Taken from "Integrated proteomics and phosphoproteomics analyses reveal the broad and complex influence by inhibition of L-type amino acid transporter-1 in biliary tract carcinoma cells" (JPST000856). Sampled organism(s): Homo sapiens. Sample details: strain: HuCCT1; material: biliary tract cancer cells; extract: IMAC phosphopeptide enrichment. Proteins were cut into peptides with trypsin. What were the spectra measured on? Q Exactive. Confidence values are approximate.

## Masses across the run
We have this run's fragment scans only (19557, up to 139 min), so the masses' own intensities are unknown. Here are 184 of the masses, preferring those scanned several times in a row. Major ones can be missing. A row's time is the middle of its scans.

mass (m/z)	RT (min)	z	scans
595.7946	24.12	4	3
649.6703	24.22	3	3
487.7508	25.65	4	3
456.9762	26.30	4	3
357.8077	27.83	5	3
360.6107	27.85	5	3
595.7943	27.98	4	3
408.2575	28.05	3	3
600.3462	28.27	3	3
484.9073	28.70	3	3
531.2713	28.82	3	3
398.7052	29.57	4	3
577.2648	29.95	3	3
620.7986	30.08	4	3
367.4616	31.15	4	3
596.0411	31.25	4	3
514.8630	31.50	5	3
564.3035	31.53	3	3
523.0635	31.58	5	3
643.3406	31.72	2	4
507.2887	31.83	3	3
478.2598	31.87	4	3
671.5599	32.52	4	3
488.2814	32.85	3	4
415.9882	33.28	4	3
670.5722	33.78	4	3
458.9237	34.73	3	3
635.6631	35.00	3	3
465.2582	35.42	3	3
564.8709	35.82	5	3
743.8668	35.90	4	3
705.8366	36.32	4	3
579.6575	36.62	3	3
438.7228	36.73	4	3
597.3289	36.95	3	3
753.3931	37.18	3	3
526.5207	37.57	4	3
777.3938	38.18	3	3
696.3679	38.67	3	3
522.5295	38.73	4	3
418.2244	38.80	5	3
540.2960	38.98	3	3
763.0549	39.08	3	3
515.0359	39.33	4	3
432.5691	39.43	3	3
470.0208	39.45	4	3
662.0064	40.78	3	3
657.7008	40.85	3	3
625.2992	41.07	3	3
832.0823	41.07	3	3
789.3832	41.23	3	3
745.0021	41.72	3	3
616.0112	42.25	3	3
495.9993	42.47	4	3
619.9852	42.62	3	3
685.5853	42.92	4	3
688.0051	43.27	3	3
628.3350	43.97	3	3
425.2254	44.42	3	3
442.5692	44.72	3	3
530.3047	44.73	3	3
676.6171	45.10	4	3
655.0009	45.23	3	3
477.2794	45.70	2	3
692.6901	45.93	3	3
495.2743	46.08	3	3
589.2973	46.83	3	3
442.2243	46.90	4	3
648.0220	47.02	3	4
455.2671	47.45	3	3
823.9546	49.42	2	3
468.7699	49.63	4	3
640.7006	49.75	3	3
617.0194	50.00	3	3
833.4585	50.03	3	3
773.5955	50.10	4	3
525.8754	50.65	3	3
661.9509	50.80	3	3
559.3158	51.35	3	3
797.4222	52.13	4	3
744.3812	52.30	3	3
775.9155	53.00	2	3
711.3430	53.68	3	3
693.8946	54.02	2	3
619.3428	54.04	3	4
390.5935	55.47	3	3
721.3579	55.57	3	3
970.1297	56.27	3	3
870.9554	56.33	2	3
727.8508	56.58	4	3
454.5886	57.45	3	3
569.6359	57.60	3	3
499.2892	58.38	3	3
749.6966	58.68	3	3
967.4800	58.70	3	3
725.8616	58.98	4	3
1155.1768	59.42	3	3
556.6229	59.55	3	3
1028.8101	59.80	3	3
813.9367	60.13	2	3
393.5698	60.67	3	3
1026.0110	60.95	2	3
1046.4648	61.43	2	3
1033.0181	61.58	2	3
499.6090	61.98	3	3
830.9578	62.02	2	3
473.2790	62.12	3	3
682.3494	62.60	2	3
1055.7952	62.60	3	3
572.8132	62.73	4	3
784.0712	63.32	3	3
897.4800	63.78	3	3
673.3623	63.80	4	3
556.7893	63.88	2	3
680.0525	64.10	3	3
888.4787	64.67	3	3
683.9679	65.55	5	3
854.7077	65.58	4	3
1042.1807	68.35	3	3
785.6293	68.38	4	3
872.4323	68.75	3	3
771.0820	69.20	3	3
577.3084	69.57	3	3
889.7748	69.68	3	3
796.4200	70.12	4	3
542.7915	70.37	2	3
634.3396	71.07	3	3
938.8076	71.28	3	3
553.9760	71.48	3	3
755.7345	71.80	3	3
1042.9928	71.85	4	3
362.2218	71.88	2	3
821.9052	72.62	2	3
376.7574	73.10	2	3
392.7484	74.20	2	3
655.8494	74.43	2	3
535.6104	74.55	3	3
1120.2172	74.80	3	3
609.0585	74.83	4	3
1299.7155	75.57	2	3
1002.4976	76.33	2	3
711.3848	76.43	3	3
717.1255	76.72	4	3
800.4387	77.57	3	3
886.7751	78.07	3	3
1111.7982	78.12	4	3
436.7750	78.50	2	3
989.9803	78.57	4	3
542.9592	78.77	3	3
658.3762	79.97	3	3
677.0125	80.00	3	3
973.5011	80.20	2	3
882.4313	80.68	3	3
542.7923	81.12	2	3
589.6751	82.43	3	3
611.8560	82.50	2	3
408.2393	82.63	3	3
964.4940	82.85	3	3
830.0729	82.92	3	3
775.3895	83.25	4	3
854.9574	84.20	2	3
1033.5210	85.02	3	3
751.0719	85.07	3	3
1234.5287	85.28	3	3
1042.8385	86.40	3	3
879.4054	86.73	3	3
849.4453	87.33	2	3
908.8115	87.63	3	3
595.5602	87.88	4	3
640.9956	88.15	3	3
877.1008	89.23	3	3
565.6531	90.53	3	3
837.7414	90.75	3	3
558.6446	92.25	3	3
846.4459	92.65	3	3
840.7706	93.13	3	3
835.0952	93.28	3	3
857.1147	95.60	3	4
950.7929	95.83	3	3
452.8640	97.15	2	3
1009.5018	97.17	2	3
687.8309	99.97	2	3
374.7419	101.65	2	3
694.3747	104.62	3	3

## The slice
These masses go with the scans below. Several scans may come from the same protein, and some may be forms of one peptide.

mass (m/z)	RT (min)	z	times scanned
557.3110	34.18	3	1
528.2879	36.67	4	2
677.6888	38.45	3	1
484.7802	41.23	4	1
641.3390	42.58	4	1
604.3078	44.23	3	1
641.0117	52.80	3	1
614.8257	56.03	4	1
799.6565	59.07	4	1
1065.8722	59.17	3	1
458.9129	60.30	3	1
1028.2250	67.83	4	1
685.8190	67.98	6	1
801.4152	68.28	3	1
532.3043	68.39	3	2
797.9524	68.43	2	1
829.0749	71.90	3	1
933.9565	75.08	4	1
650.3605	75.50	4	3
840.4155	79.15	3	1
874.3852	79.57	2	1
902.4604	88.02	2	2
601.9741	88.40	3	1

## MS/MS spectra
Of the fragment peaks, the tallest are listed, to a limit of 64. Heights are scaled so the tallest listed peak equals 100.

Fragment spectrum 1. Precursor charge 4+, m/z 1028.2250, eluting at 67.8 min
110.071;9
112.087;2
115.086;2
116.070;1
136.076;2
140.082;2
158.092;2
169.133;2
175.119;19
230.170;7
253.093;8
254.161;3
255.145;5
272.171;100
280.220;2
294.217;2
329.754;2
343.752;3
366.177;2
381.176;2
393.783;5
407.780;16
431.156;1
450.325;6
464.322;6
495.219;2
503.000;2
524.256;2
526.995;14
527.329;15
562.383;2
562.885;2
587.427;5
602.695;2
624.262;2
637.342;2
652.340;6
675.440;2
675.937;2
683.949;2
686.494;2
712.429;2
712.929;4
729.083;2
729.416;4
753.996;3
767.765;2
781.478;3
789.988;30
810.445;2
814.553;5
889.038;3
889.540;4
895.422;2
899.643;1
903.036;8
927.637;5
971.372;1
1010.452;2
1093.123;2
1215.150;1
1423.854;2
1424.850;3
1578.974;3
Marked peaks: 175.119 y1+; 272.171 y2+; 524.256 y4+; 637.342 y5+; 895.422 y7+; 1010.452 y8+; 587.427 b1+; 294.217 b1++; 686.494 b2+; 343.752 b2++; 814.553 b3+; 407.780 b3++; 927.637 b4+; 464.322 b4++; 562.383 b6++; 683.949 b8++; 1578.974 b10+; 789.988 b10++; 526.995 b10+++; 903.036 b12++; 158.092 y1-NH3+; 254.161 y2-H2O+; 255.145 y2-NH3+; 675.440 b8-NH3++; 781.478 b10-NH3++; 1093.123 b16-H3PO4++; 899.643 a4+; 253.093 int HD; 366.177 int IHD; 495.219 int EIHD; 652.340 int PVSRPD; 110.071 Imm-H; 112.087 Imm-R-NH3; 136.076 Imm-Y; 230.170 whole tag; 527.329 b10+++ isotope; 562.885 b6++ isotope; 675.937 b8-NH3++ isotope
Proposed peptide: (tmt)-K(tmt)VQIPVSRPDPEPVS(ph)DNEEDS(ph)YDEEIHDPR (prob. 50%) / (tmt)-K(tmt)VQIPVSRPDPEPVS(ph)DNEEDSY(ph)DEEIHDPR (prob. 40%) / (tmt)-K(tmt)VQIPVSRPDPEPVSDNEEDS(ph)Y(ph)DEEIHDPR (prob. 5%)
Protein: Tight junction protein 1 (TJP1, Q07157)

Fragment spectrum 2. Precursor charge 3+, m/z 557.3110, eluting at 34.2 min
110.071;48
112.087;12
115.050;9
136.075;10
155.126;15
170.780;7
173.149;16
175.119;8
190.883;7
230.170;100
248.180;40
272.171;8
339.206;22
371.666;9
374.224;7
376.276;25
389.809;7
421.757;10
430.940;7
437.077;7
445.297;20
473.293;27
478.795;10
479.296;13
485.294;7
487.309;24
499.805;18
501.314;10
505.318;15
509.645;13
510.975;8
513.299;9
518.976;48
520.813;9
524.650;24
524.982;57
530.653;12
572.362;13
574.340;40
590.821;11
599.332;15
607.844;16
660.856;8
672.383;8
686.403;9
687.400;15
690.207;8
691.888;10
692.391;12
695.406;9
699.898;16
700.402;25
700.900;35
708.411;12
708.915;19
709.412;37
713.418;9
Marked peaks: 376.276 y1+; 505.318 y2+; 374.224 b2+; 473.293 b3+; 572.362 b4+; 686.403 b5+; 421.757 b6++; 499.805 b7++; 487.309 y2-H2O+; 574.340 y3-H3PO4+; 445.297 a3+; 524.650 prec-H3PO4+++; 112.087 Imm-R-NH3; 230.170 whole tag
Proposed peptide: (tmt)-SGVVNRRS(ph)EK(tmt) (prob. 99%)
Protein: Tight junction protein 1 (TJP1, Q07157)

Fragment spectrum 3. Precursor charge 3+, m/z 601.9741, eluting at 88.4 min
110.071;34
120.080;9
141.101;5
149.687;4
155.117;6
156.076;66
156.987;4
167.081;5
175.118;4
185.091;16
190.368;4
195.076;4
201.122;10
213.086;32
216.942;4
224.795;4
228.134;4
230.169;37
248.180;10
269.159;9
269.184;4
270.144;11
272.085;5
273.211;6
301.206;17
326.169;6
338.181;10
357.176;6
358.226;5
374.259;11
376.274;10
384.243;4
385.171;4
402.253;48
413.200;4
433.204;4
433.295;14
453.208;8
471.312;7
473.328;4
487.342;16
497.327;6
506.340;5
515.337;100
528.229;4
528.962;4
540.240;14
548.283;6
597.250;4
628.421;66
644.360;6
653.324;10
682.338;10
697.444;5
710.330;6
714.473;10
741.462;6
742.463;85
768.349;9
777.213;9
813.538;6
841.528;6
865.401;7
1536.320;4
Marked peaks: 156.076 y1+; 269.159 y2+; 301.206 b1+; 402.253 b2+; 515.337 b3+; 628.421 b4+; 742.463 b5+; 841.528 b6+; 338.181 y3-H3PO4+; 453.208 y4-H3PO4+; 540.240 y5-H3PO4+; 653.324 y6-H3PO4+; 768.349 y7-H3PO4+; 865.401 y8-H3PO4+; 433.204 y8-H3PO4++; 384.243 b2-H2O+; 497.327 b3-H2O+; 273.211 a1+; 374.259 a2+; 487.342 a3+; 714.473 a5+; 813.538 a6+; 185.091 int PD-CO; 201.122 int LS; 213.086 int PD; 228.134 int LN; 326.169 int PDL; 413.200 int PDLS; 528.229 int PDLSD; 110.071 Imm-H; 230.169 whole tag
Proposed peptide: (tmt)-ATLLNVPDLSDS(ph)IH (prob. 80%) / (tmt)-ATLLNVPDLS(ph)DSIH (prob. 20%)
Protein: Tight junction protein 1 (TJP1, Q07157)

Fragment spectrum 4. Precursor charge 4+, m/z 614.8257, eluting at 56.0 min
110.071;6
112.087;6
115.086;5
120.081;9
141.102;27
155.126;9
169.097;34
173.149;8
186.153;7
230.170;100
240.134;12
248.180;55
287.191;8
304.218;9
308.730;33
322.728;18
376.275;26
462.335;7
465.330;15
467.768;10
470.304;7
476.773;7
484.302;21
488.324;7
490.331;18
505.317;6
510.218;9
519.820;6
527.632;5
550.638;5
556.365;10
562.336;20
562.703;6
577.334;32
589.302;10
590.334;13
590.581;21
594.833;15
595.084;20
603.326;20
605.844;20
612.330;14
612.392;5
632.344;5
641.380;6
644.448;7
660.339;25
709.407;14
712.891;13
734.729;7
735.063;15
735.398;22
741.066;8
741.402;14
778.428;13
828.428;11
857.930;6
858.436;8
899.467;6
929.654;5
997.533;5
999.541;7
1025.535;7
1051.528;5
Marked peaks: 376.275 y1+; 505.317 y2+; 562.336 y3+; 709.407 y4+; 287.191 b1+; 644.448 b2+; 322.728 b2++; 484.302 b5++; 519.820 b6++; 577.334 b7++; 605.844 b8++; 712.891 b10++; 527.632 b11+++; 778.428 y5-H3PO4+; 467.768 y6-H3PO4++; 603.326 y9-H3PO4++; 857.930 y14-H3PO4++; 590.334 prec-H3PO4++++; 510.218 int PPEAD; 112.087 Imm-R-NH3; 120.081 Imm-F; 230.170 whole tag; 590.581 prec-H3PO4++++ isotope; 858.436 y14-H3PO4++ isotope
Proposed peptide: (tmt)-GK(tmt)PPEADGVDRS(ph)FGEK(tmt) (prob. 99%)
Protein: Tight junction protein 1 (TJP1, Q07157)

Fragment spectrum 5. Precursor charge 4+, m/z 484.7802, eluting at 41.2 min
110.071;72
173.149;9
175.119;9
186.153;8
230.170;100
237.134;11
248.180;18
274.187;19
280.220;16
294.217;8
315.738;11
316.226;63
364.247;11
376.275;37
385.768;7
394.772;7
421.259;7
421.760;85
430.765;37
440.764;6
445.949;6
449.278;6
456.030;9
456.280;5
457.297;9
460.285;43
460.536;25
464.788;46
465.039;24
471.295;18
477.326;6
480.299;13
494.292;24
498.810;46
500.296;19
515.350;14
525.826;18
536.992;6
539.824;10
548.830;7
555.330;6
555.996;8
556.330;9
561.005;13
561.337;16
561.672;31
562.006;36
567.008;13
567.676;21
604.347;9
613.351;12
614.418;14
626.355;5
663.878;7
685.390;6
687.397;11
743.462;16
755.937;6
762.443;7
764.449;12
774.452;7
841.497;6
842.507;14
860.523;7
Marked peaks: 376.275 y1+; 316.226 y3++; 449.278 y5++; 498.810 y6++; 294.217 b1++; 515.350 y2-NH3+; 614.418 y3-NH3+; 743.462 y4-NH3+; 440.764 y5-NH3++; 626.355 y9-H3PO4++; 364.247 b3-H3PO4++; 842.507 b4-H3PO4+; 421.760 b4-H3PO4++; 471.295 b5-H3PO4++; 539.824 b6-H3PO4++; 604.347 b7-H3PO4++; 460.285 prec-H3PO4++++; 237.134 int VH; 110.071 Imm-H; 230.170 whole tag; 460.536 prec-H3PO4++++ isotope
Proposed peptide: (tmt)-K(tmt)AS(ph)DVHEVRK(tmt) (prob. 99%)
Protein: Pyruvate kinase PKM (PKM, P14618)

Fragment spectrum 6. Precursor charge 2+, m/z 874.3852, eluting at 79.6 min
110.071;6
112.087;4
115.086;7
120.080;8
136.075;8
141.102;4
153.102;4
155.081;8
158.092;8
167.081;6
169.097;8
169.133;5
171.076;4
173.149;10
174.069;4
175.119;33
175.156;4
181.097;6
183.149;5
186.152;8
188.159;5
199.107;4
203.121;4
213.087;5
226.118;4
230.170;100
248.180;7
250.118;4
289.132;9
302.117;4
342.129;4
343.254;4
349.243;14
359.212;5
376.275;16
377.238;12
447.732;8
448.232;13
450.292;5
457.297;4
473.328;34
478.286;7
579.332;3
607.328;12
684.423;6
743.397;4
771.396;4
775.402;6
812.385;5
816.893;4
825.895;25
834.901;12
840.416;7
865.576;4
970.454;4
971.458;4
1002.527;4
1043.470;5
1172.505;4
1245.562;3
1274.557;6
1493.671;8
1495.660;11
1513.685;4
Marked peaks: 175.119 y1+; 377.238 b1+; 478.286 b2+; 607.328 b3+; 158.092 y1-NH3+; 289.132 y2-NH3+; 1043.470 y9-H3PO4+; 1172.505 y10-H3PO4+; 970.454 b6-H3PO4+; 1245.562 b9-H3PO4+; 349.243 a1+; 450.292 a2+; 579.332 a3+; 112.087 Imm-R-NH3; 120.080 Imm-F; 136.075 Imm-Y; 230.170 whole tag; 971.458 b6-H3PO4+ isotope
Proposed peptide: (tmt)-FTEYS(ph)MTSSVMR (prob. 50%) / (tmt)-FTEYSMTS(ph)SVMR (prob. 25%) / (tmt)-FTEYSMTSS(ph)VMR (prob. 15%) / (tmt)-FTEYSMT(ph)SSVMR (prob. 10%)
Protein: Protein LTV1 homolog (LTV1, Q96GA3)

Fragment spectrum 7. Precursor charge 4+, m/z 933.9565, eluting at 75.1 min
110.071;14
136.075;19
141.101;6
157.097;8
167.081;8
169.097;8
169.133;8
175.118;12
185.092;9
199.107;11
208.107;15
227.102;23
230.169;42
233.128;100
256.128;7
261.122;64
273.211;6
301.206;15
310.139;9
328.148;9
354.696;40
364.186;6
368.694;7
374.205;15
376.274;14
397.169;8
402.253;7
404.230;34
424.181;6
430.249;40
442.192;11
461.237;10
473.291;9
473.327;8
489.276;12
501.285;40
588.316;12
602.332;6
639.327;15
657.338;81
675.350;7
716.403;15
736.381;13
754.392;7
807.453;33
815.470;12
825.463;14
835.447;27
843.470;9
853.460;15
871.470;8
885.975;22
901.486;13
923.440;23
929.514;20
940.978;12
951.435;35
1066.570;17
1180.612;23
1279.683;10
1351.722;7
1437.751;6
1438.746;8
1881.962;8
Marked peaks: 175.118 y1+; 489.276 y4+; 716.403 y6+; 815.470 y7+; 929.514 y8+; 1066.570 y9+; 1180.612 y10+; 1279.683 y11+; 1437.751 y13+; 940.978 y18++; 301.206 b1+; 430.249 b2+; 501.285 b3+; 588.316 b4+; 951.435 b7+; 657.338 b5-H3PO4+; 754.392 b6-H3PO4+; 853.460 b7-H3PO4+; 273.211 a1+; 402.253 a2+; 473.291 a3+; 923.440 a7+; 256.128 int PAS; 310.139 int PET-H2O; 328.148 int PET; 364.186 int YLS; 374.205 int PYL; 442.192 int PETN; 461.237 int PYLS; 110.071 Imm-H; 136.075 Imm-Y; 230.169 whole tag; 1438.746 y13+ isotope
Proposed peptide: (tmt)-AEASS(ph)PVPYLSPETNPASSTSAVNHNVNLTNVR (prob. 85%) / (tmt)-AEASSPVPY(ph)LSPETNPASSTSAVNHNVNLTNVR (prob. 10%)
Protein: Tight junction protein 1 (TJP1, Q07157)

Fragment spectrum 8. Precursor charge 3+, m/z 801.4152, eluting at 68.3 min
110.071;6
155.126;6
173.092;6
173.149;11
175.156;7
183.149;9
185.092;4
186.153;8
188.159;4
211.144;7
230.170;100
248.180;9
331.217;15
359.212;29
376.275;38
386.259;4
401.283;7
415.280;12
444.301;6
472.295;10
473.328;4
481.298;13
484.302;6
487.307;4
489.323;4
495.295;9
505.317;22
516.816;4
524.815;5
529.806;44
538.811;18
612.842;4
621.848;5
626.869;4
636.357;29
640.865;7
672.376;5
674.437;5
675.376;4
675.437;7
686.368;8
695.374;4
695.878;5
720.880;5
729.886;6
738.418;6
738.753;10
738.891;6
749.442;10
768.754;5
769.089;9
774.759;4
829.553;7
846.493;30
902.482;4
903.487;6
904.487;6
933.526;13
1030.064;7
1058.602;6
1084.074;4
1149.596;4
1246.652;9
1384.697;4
Marked peaks: 376.275 y1+; 505.317 y2+; 636.357 y3+; 749.442 y4+; 846.493 y5+; 933.526 y6+; 1149.596 y8+; 1246.652 y9+; 359.212 b1+; 472.295 b2+; 829.553 b3+; 415.280 b3++; 495.295 b4++; 487.307 y2-H2O+; 1058.602 b5-H3PO4+; 529.806 b5-H3PO4++; 621.848 b7-H3PO4++; 686.368 b8-H3PO4++; 729.886 b9-H3PO4++; 331.217 a1+; 444.301 a2+; 768.754 prec-H3PO4+++; 183.149 int PL-CO; 185.092 int PS; 211.144 int PL; 230.170 whole tag; 769.089 prec-H3PO4+++ isotope
Proposed peptide: (tmt)-EIK(tmt)C(cam)S(ph)PSESPLMEK(tmt) (prob. 98%)
Protein: Sodium-dependent phosphate transporter 1 (SLC20A1, Q8WUM9)

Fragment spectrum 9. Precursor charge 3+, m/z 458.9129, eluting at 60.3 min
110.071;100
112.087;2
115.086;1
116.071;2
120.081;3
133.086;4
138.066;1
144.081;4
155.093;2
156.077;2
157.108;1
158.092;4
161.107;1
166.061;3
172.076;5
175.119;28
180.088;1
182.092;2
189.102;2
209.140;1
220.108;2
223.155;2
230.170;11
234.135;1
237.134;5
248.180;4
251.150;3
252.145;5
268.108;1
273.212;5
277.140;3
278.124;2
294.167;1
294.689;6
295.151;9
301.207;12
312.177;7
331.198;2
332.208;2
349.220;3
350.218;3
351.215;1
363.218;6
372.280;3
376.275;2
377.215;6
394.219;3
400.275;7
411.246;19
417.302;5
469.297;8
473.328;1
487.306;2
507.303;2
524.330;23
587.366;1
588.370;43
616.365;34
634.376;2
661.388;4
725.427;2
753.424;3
Marked peaks: 175.119 y1+; 312.177 y2+; 411.246 y3+; 524.330 y4+; 661.388 y5+; 331.198 y5++; 301.207 b1+; 400.275 b2+; 157.108 y1-H2O+; 158.092 y1-NH3+; 294.167 y2-H2O+; 295.151 y2-NH3+; 394.219 y3-NH3+; 507.303 y4-NH3+; 469.297 b3-H3PO4+; 616.365 b4-H3PO4+; 753.424 b5-H3PO4+; 377.215 b5-H3PO4++; 273.212 a1+; 372.280 a2+; 209.140 int VH-CO; 223.155 int HL-CO; 237.134 int VH; 251.150 int HL; 350.218 int HLV; 110.071 Imm-H; 112.087 Imm-R-NH3; 120.081 Imm-F; 230.170 whole tag
Proposed peptide: (tmt)-AVS(ph)FHLVHR (prob. 99%)
Protein: Protein LTV1 homolog (LTV1, Q96GA3)

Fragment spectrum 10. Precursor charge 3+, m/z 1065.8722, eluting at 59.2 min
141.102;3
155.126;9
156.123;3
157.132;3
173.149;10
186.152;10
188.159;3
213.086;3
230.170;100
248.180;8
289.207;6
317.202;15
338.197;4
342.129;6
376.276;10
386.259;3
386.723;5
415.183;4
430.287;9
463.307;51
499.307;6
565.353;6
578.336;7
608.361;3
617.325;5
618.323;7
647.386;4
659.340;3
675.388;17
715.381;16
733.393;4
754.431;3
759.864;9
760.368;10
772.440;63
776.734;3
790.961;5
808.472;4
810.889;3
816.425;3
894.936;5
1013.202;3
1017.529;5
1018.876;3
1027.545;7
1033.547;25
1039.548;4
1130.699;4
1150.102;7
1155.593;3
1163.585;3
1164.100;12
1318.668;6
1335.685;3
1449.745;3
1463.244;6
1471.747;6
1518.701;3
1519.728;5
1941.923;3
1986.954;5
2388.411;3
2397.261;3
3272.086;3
Marked peaks: 376.276 y1+; 463.307 y2+; 578.336 y3+; 675.388 y4+; 338.197 y4++; 772.440 y5+; 386.723 y5++; 565.353 y6++; 317.202 b1+; 430.287 b2+; 733.393 b5+; 754.431 y5-H2O+; 499.307 b3-H2O+; 715.381 b5-H2O+; 816.425 b6-H3PO4+; 759.864 b12-H3PO4++; 289.207 a1+; 213.086 int PD; 608.361 int SYK(tmt); 230.170 whole tag; 760.368 b12-H3PO4++ isotope
Proposed peptide: (tmt)-SLSTDT(ph)SRQESDTVSYK(tmt)PPDSK(tmt) (prob. 35%) / (tmt)-SLSTDTS(ph)RQESDTVSYK(tmt)PPDSK(tmt) (prob. 30%) / (tmt)-SLSTDTSRQES(ph)DTVSYK(tmt)PPDSK(tmt) (prob. 20%) / (tmt)-SLS(ph)TDTSRQESDTVSYK(tmt)PPDSK(tmt) (prob. 5%)
Protein: Testis-expressed protein 2 (TEX2, Q8IWB9)

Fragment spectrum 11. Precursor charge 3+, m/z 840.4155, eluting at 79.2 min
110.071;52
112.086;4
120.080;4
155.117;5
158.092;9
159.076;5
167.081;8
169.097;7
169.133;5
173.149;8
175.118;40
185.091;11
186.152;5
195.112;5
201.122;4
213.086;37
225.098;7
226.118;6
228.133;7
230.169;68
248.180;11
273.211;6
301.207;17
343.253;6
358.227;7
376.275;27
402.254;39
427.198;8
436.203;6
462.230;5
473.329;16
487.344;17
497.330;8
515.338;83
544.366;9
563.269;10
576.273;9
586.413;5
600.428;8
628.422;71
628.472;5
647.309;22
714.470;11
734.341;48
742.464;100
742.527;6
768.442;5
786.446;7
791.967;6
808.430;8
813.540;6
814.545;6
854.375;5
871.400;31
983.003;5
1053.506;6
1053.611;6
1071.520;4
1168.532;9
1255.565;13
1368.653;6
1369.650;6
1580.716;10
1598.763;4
Marked peaks: 175.118 y1+; 462.230 y4+; 576.273 y5+; 647.309 y6+; 734.341 y7+; 871.400 y8+; 436.203 y8++; 301.207 b1+; 402.254 b2+; 515.338 b3+; 628.422 b4+; 742.464 b5+; 1053.611 b8+; 158.092 y1-NH3+; 854.375 y8-NH3+; 427.198 y8-H2O++; 1053.506 y10-H3PO4+; 1168.532 y11-H3PO4+; 1255.565 y12-H3PO4+; 1368.653 y13-H3PO4+; 1580.716 y15-H3PO4+; 497.330 b3-H2O+; 273.211 a1+; 487.344 a3+; 600.428 a4+; 714.470 a5+; 159.076 int SA; 185.091 int PD-CO; 201.122 int LS; 213.086 int PD; 225.098 int HS; 228.133 int LN; 110.071 Imm-H; 112.086 Imm-R-NH3; 230.169 whole tag; 1369.650 y13-H3PO4+ isotope
Proposed peptide: (tmt)-ATLLNVPDLSDS(ph)IHSANASER (prob. 65%) / (tmt)-ATLLNVPDLS(ph)DSIHSANASER (prob. 35%)
Protein: Tight junction protein 1 (TJP1, Q07157)

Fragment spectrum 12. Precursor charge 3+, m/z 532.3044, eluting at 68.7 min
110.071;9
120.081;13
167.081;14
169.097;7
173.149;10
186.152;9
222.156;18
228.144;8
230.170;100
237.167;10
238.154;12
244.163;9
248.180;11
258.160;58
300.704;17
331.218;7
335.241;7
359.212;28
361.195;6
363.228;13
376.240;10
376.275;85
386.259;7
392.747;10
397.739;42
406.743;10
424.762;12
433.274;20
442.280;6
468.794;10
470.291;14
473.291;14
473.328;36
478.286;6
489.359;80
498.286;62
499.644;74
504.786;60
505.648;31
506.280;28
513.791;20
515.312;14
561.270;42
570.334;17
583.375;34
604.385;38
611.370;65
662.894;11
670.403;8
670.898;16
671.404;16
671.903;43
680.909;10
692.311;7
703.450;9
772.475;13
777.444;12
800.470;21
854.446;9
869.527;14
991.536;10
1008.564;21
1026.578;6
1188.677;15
Marked peaks: 376.275 y1+; 489.359 y2+; 604.385 y3+; 703.450 y4+; 359.212 b1+; 515.312 b2+; 258.160 b2++; 363.228 b4++; 772.475 y5-H3PO4+; 869.527 y6-H3PO4+; 498.286 b2-NH3+; 611.370 b3-NH3+; 397.739 b5-H3PO4++; 1008.564 b7-H3PO4+; 504.786 b7-H3PO4++; 331.218 a1+; 499.644 prec-H3PO4+++; 230.170 whole tag
Proposed peptide: (tmt)-ERLPS(ph)VDLK(tmt) (prob. 99%)
Protein: Sodium-dependent phosphate transporter 1 (SLC20A1, Q8WUM9)

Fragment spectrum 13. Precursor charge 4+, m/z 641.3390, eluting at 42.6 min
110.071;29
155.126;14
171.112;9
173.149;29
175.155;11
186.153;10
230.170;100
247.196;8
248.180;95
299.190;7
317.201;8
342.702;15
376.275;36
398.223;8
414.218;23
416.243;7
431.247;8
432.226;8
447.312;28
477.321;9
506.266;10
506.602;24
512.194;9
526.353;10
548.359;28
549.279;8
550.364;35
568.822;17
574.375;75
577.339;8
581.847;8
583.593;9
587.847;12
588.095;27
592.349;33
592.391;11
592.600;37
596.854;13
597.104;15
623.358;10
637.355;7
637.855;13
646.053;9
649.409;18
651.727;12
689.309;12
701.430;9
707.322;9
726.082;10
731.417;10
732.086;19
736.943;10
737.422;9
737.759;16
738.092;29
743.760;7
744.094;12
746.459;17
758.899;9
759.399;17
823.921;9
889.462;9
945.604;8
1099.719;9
Marked peaks: 376.275 y1+; 477.321 y2+; 574.375 y3+; 1099.719 y6+; 550.364 y6++; 701.430 y9++; 736.943 y10++; 512.194 b2+; 414.218 b2-H3PO4+; 526.353 int PAK(tmt); 230.170 whole tag
Proposed peptide: (tmt)-S(ph)DRRS(ph)VASSQPAK(tmt)PTK(tmt) (prob. 45%) / (tmt)-SDRRSVAS(ph)S(ph)QPAK(tmt)PTK(tmt) (prob. 20%) / (tmt)-SDRRS(ph)VAS(ph)SQPAK(tmt)PTK(tmt) (prob. 10%) / (tmt)-S(ph)DRRSVAS(ph)SQPAK(tmt)PTK(tmt) (prob. 5%)
Protein: Tight junction protein 1 (TJP1, Q07157), if the peptide is right

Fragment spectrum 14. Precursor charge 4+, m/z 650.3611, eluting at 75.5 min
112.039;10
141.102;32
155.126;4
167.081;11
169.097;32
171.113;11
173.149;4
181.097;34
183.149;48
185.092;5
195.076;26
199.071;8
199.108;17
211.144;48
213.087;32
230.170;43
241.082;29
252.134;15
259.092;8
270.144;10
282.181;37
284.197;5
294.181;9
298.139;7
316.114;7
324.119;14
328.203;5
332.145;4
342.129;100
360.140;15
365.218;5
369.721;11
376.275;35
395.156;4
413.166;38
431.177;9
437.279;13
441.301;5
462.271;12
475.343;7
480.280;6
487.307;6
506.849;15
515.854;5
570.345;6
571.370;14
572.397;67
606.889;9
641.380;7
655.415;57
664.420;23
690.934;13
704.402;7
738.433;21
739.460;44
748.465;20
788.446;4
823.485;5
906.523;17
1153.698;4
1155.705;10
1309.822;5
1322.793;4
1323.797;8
Marked peaks: 376.275 y1+; 475.343 y2+; 572.397 y3+; 704.402 y8++; 788.446 y10++; 259.092 b2+; 360.140 b3+; 431.177 b4+; 506.849 y5-H3PO4++; 571.370 y6-H3PO4++; 606.889 y7-H3PO4++; 1309.822 y8-H3PO4+; 655.415 y8-H3PO4++; 690.934 y9-H3PO4++; 739.460 y10-H3PO4++; 241.082 b2-H2O+; 342.129 b3-H2O+; 413.166 b4-H2O+; 332.145 a3+; 141.102 int AP-CO; 169.097 int AP; 171.113 int PT-CO; 181.097 int PT-H2O; 183.149 int PL-CO; 199.108 int PT; 211.144 int PL; 252.134 int TAP-H2O; 270.144 int TAP; 282.181 int APL; 298.139 int PAE; 480.280 int PLAPT; 487.307 int EK(tmt); 823.485 int PAPAEK(tmt); 230.170 whole tag
Proposed peptide: (ac)-SETAPLAPTIPAPAEK(tmt)T(ph)PVK(tmt) (prob. 99%)
Protein: Histone H1.3 (H1-3, P16402)

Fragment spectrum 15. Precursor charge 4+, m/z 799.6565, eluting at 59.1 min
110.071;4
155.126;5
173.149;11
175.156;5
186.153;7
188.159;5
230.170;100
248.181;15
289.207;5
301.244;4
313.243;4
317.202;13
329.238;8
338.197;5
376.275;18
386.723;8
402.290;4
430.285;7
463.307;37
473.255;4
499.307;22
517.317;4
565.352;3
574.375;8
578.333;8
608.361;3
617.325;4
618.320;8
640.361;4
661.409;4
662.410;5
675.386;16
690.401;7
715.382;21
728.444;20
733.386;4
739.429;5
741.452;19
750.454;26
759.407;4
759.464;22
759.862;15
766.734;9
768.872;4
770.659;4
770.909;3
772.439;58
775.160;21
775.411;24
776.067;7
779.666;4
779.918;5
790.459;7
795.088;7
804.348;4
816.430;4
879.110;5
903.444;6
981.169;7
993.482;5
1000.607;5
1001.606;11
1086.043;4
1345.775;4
Marked peaks: 376.275 y1+; 463.307 y2+; 578.333 y3+; 675.386 y4+; 338.197 y4++; 772.439 y5+; 386.723 y5++; 565.352 y6++; 690.401 y8++; 790.459 y10++; 317.202 b1+; 430.285 b2+; 517.317 b3+; 733.386 b5+; 499.307 b3-H2O+; 715.382 b5-H2O+; 816.430 b6-H2O+; 759.862 b12-H3PO4++; 289.207 a1+; 402.290 a2+; 775.160 prec-H3PO4++++; 608.361 int SYK(tmt); 230.170 whole tag; 775.411 prec-H3PO4++++ isotope
Proposed peptide: (tmt)-SLSTDTSRQES(ph)DTVSYK(tmt)PPDSK(tmt) (prob. 30%) / (tmt)-SLSTDTS(ph)RQESDTVSYK(tmt)PPDSK(tmt) (prob. 30%) / (tmt)-SLSTDT(ph)SRQESDTVSYK(tmt)PPDSK(tmt) (prob. 25%) / (tmt)-SLST(ph)DTSRQESDTVSYK(tmt)PPDSK(tmt) (prob. 10%)
Protein: Testis-expressed protein 2 (TEX2, Q8IWB9)

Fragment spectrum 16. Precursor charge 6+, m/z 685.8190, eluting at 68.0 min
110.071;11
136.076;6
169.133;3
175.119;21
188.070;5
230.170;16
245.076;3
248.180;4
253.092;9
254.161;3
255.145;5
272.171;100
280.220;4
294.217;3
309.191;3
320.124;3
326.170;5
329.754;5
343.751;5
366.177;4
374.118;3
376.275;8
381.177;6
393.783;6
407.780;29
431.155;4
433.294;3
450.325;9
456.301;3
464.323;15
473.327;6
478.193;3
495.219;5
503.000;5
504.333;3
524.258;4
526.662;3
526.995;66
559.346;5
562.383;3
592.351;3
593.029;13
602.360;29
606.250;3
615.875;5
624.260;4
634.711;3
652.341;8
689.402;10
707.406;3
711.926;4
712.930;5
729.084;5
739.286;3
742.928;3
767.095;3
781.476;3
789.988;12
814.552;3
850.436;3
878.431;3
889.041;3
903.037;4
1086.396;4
Marked peaks: 175.119 y1+; 272.171 y2+; 524.258 y4+; 294.217 b1++; 343.751 b2++; 814.552 b3+; 407.780 b3++; 464.323 b4++; 562.383 b6++; 456.301 b8+++; 789.988 b10++; 526.995 b10+++; 559.346 b11+++; 903.037 b12++; 602.360 b12+++; 634.711 b13+++; 254.161 y2-H2O+; 255.145 y2-NH3+; 504.333 b5-NH3++; 781.476 b10-NH3++; 245.076 int ED; 253.092 int HD; 326.170 int EPV; 366.177 int IHD; 374.118 int EED; 495.219 int EIHD; 652.341 int PVSRPD; 110.071 Imm-H; 136.076 Imm-Y; 230.170 whole tag
Proposed peptide: (tmt)-K(tmt)VQIPVSRPDPEPVS(ph)DNEEDSY(ph)DEEIHDPR (prob. 40%) / (tmt)-K(tmt)VQIPVSRPDPEPVSDNEEDS(ph)Y(ph)DEEIHDPR (prob. 30%) / (tmt)-K(tmt)VQIPVSRPDPEPVS(ph)DNEEDS(ph)YDEEIHDPR (prob. 20%)
Protein: Tight junction protein 1 (TJP1, Q07157)

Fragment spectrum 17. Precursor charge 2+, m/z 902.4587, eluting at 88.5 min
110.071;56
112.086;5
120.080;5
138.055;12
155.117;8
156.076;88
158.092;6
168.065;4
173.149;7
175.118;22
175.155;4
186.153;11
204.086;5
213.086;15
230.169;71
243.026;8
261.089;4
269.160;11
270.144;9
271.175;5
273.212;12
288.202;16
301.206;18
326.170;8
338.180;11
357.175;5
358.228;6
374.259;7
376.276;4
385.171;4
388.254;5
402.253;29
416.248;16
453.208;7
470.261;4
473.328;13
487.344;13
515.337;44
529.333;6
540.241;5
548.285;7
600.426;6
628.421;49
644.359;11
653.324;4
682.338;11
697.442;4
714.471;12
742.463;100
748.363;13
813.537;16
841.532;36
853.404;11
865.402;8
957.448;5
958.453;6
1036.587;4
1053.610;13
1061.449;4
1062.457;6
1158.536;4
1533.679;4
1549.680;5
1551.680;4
Marked peaks: 156.076 y1+; 269.160 y2+; 301.206 b1+; 402.253 b2+; 515.337 b3+; 628.421 b4+; 742.463 b5+; 841.532 b6+; 1053.610 b8+; 338.180 y3-H3PO4+; 453.208 y4-H3PO4+; 540.241 y5-H3PO4+; 653.324 y6-H3PO4+; 865.402 y8-H3PO4+; 1036.587 b8-NH3+; 273.212 a1+; 374.259 a2+; 487.344 a3+; 600.426 a4+; 714.471 a5+; 813.537 a6+; 213.086 int PD; 326.170 int PDL; 110.071 Imm-H; 230.169 whole tag
Proposed peptide: (tmt)-ATLLNVPDLSDS(ph)IH (prob. 70%) / (tmt)-ATLLNVPDLS(ph)DSIH (prob. 30%)
Protein: Tight junction protein 1 (TJP1, Q07157)

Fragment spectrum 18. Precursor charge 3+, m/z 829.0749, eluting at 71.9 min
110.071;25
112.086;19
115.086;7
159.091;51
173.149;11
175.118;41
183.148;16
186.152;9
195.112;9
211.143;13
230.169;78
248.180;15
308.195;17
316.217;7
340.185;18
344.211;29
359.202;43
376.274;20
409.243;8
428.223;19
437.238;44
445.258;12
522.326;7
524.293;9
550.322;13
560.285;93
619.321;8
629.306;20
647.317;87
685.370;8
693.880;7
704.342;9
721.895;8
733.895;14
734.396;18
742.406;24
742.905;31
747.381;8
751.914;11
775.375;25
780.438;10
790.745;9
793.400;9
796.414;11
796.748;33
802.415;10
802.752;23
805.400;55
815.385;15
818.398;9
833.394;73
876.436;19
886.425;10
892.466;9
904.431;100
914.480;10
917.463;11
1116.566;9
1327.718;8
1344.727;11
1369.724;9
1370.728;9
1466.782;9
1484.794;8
Marked peaks: 175.118 y1+; 359.202 y3+; 344.211 b1+; 445.258 b2+; 560.285 b3+; 647.317 b4+; 833.394 b5+; 904.431 b6+; 428.223 y4-H3PO4+; 524.293 y9-H3PO4++; 693.880 y12-H3PO4++; 742.406 y13-H3PO4++; 818.398 y14-NH3++; 914.480 y16-H3PO4++; 629.306 b4-H2O+; 815.385 b5-H2O+; 886.425 b6-H2O+; 316.217 a1+; 619.321 a4+; 805.400 a5+; 876.436 a6+; 796.414 prec-H3PO4+++; 183.148 int PL-CO; 195.112 int PP; 211.143 int PL; 308.195 int PPL; 340.185 int PLE; 437.238 int PPLE; 550.322 int PPLEI; 110.071 Imm-H; 112.086 Imm-R-NH3; 159.091 Imm-W; 230.169 whole tag; 742.905 y13-H3PO4++ isotope
Proposed peptide: (tmt)-NTDSWAPPLEIVNHRS(ph)PSR (prob. 98%)
Protein: Ribonuclease 3 (DROSHA, Q9NRR4)

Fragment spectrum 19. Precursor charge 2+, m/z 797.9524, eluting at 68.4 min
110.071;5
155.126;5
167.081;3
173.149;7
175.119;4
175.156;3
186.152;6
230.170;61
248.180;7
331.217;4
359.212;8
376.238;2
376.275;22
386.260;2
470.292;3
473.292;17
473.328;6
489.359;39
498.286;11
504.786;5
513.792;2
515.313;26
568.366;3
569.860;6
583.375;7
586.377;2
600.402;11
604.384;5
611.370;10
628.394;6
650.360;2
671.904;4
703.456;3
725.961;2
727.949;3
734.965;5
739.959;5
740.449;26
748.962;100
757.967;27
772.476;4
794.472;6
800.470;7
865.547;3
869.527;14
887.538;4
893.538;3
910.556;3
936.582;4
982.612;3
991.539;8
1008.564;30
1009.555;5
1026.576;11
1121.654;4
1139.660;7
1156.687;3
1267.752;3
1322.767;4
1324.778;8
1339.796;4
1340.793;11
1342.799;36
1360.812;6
Same neutral mass as scan 12, in a different charge state and at about the same time. The peaks in common include scan 12's b1+, b2+, y1+, y2+, y3+ and y4+.
Marked peaks: 376.275 y1+; 489.359 y2+; 604.384 y3+; 703.456 y4+; 359.212 b1+; 515.313 b2+; 628.394 b3+; 586.377 y3-H2O+; 772.476 y5-H3PO4+; 869.527 y6-H3PO4+; 982.612 y7-H3PO4+; 569.860 y8-H3PO4++; 498.286 b2-NH3+; 611.370 b3-NH3+; 794.472 b5-H3PO4+; 893.538 b6-H3PO4+; 1008.564 b7-H3PO4+; 504.786 b7-H3PO4++; 1121.654 b8-H3PO4+; 331.217 a1+; 600.402 a3+; 748.962 prec-H3PO4++; 230.170 whole tag
Proposed peptide: (tmt)-ERLPS(ph)VDLK(tmt) (prob. 99%)
Protein: Sodium-dependent phosphate transporter 1 (SLC20A1, Q8WUM9)

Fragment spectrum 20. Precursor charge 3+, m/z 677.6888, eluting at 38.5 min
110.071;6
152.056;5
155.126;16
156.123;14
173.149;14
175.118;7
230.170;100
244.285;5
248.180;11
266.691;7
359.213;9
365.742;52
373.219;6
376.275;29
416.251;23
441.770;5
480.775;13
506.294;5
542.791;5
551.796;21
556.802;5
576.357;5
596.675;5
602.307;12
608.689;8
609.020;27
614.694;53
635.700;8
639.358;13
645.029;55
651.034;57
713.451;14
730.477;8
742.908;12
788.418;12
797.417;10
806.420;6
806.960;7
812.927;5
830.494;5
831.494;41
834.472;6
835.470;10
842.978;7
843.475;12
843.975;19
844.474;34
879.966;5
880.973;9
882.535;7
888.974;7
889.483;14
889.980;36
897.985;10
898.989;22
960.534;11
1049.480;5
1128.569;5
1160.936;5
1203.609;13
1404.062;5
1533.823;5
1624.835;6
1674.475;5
Marked peaks: 376.275 y1+; 266.691 y2++; 730.477 y4+; 365.742 y4++; 359.213 b1+; 831.494 b3+; 416.251 b3++; 960.534 b4+; 480.775 b4++; 713.451 y4-NH3+; 551.796 y7-H3PO4++; 1203.609 b6-H3PO4+; 602.307 b6-H3PO4++; 645.029 prec-H3PO4+++; 230.170 whole tag
Proposed peptide: (tmt)-EK(tmt)DEC(cam)T(ph)PTRK(tmt) (prob. 99%)
Protein: U2 snRNP-associated SURP motif-containing protein (U2SURP, O15042)

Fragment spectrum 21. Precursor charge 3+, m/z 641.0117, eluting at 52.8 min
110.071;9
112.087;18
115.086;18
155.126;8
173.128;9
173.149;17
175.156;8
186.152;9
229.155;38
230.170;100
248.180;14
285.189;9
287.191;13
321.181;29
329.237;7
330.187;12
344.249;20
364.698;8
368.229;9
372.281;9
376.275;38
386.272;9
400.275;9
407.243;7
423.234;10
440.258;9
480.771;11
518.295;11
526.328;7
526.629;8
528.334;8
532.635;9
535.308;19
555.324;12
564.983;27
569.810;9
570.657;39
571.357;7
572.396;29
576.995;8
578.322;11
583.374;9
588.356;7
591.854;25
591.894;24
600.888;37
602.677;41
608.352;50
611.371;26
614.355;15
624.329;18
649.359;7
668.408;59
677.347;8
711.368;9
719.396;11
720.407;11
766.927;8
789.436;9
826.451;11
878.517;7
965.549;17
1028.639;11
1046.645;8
Marked peaks: 229.155 y2+; 571.357 y5+; 668.408 y6+; 591.854 y11++; 649.359 y12++; 386.272 b1+; 368.229 y3-NH3+; 878.517 y8-NH3+; 965.549 y9-NH3+; 719.396 y14-H3PO4++; 526.328 b3-H3PO4+; 321.181 b4-H3PO4++; 364.698 b5-H3PO4++; 578.322 b9-H3PO4++; 608.352 prec-H3PO4+++; 112.087 Imm-R-NH3; 230.170 whole tag
Proposed peptide: (tmt)-RAS(ph)DSLSARPSVRPL (prob. 75%)
Protein: Phospholipid-transporting ATPase IG (ATP11C, Q8NB49), if the peptide is right

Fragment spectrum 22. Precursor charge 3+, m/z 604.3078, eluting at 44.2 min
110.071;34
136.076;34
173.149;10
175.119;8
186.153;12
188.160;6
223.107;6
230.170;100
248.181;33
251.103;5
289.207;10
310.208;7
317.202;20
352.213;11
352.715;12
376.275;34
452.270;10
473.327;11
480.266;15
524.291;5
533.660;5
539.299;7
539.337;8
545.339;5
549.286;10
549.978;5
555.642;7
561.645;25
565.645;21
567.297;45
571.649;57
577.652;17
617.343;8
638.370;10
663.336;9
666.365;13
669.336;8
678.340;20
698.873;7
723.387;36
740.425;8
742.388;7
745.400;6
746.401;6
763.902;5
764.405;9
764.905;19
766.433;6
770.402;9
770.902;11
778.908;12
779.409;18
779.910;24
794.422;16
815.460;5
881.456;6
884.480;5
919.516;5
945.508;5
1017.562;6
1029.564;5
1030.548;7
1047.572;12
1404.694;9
Marked peaks: 376.275 y1+; 310.208 y3++; 317.202 b1+; 480.266 b2+; 567.297 b3+; 666.365 b4+; 723.387 b5+; 794.422 b6+; 881.456 b7+; 919.516 y7-H3PO4+; 1047.572 y9-H3PO4+; 524.291 y9-H3PO4++; 617.343 y11-H3PO4++; 698.873 y12-H3PO4++; 549.286 b3-H2O+; 669.336 b12-H3PO4++; 289.207 a1+; 452.270 a2+; 539.299 a3+; 638.370 a4+; 766.433 a6+; 571.649 prec-H3PO4+++; 136.076 Imm-Y; 230.170 whole tag
Proposed peptide: (tmt)-SYSVGASGSS(ph)SRK(tmt) (prob. 55%) / (tmt)-SYSVGASGS(ph)SSRK(tmt) (prob. 35%) / (tmt)-SYSVGASGSSS(ph)RK(tmt) (prob. 10%)
Protein: Cleavage and polyadenylation specificity factor subunit 7 (CPSF7, Q8N684)

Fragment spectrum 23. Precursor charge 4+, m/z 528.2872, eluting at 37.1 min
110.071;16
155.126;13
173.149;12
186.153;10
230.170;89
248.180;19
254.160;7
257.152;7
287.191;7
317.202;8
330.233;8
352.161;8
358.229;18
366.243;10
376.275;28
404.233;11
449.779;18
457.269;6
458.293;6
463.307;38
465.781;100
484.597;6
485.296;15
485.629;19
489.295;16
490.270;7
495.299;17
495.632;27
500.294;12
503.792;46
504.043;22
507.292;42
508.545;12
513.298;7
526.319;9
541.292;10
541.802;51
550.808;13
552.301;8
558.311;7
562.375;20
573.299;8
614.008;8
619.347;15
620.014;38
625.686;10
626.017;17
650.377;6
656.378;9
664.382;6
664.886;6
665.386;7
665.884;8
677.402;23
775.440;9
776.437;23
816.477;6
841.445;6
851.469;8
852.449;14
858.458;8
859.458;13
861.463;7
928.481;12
Marked peaks: 376.275 y1+; 463.307 y2+; 562.375 y3+; 677.402 y4+; 465.781 y6++; 317.202 b1+; 404.233 b2+; 541.292 b3+; 449.779 b4++; 507.292 b5++; 816.477 y5-NH3+; 457.269 y6-NH3++; 500.294 y7-H3PO4++; 541.802 b6-H3PO4++; 513.298 a3+; 503.792 prec-H3PO4++++; 254.160 int PR; 110.071 Imm-H; 230.170 whole tag; 504.043 prec-H3PO4++++ isotope
Proposed peptide: (tmt)-SSHK(tmt)DS(ph)PRDVSK(tmt) (prob. 99%)
Protein: U2 snRNP-associated SURP motif-containing protein (U2SURP, O15042)

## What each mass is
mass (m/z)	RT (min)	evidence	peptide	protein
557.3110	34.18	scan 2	(tmt)-SGVVNRRS(ph)EK(tmt)	TJP1
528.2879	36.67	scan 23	(tmt)-SSHK(tmt)DS(ph)PRDVSK(tmt)	U2SURP
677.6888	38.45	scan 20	(tmt)-EK(tmt)DEC(cam)T(ph)PTRK(tmt)	U2SURP
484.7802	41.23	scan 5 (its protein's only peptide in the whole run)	(tmt)-K(tmt)AS(ph)DVHEVRK(tmt)	PKM (rests on one peptide)
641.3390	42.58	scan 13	(tmt)-S(ph)DRRS(ph)VASSQPAK(tmt)PTK(tmt) (only a guess)	TJP1, if the peptide is right
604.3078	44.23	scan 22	(tmt)-SYSVGASGSS(ph)SRK(tmt) (site uncertain)	CPSF7
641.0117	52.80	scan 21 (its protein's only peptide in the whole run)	(tmt)-RAS(ph)DSLSARPSVRPL (uncertain)	ATP11C, if the peptide is right (rests on one peptide)
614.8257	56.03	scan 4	(tmt)-GK(tmt)PPEADGVDRS(ph)FGEK(tmt)	TJP1
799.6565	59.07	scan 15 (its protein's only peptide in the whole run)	(tmt)-SLSTDTSRQES(ph)DTVSYK(tmt)PPDSK(tmt) (site uncertain)	TEX2 (rests on one peptide)
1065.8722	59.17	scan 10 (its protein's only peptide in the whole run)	(tmt)-SLSTDT(ph)SRQESDTVSYK(tmt)PPDSK(tmt) (site uncertain)	TEX2 (rests on one peptide)
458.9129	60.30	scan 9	(tmt)-AVS(ph)FHLVHR	LTV1
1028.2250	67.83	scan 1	(tmt)-K(tmt)VQIPVSRPDPEPVS(ph)DNEEDS(ph)YDEEIHDPR (site uncertain)	TJP1
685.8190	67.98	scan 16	(tmt)-K(tmt)VQIPVSRPDPEPVS(ph)DNEEDSY(ph)DEEIHDPR (site uncertain)	TJP1
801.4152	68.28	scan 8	(tmt)-EIK(tmt)C(cam)S(ph)PSESPLMEK(tmt)	SLC20A1
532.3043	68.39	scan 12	(tmt)-ERLPS(ph)VDLK(tmt)	SLC20A1
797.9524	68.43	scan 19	(tmt)-ERLPS(ph)VDLK(tmt)	SLC20A1
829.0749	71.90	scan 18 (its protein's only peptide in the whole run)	(tmt)-NTDSWAPPLEIVNHRS(ph)PSR	DROSHA (rests on one peptide)
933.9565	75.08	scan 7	(tmt)-AEASS(ph)PVPYLSPETNPASSTSAVNHNVNLTNVR (site uncertain)	TJP1
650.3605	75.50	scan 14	(ac)-SETAPLAPTIPAPAEK(tmt)T(ph)PVK(tmt)	H1-3
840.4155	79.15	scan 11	(tmt)-ATLLNVPDLSDS(ph)IHSANASER (site uncertain)	TJP1
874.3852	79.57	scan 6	(tmt)-FTEYS(ph)MTSSVMR (site uncertain)	LTV1
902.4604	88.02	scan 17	(tmt)-ATLLNVPDLSDS(ph)IH (site uncertain)	TJP1
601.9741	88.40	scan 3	(tmt)-ATLLNVPDLSDS(ph)IH (site uncertain)	TJP1

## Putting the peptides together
- Scans 1, 2, 3, 4, 7, 11, 16 and 17: 6 peptides of Tight junction protein 1 (TJP1, Q07157). These scans cover residues 111-140, 144-153, 266-286, 923-955 and 1402-1417 of its 1748 residues. Scan 13 may belong here too.
- Scans 6 and 9: 2 peptides of Protein LTV1 homolog (LTV1, Q96GA3). These scans cover residues 15-23 and 240-251 of its 475 residues.
- Scans 8, 12 and 19: 2 peptides of Sodium-dependent phosphate transporter 1 (SLC20A1, Q8WUM9). These scans cover residues 261-274 and 331-339 of its 679 residues.
- Scans 20 and 23: 2 peptides of U2 snRNP-associated SURP motif-containing protein (U2SURP, O15042). These scans cover residues 914-923 and 969-980 of its 1029 residues.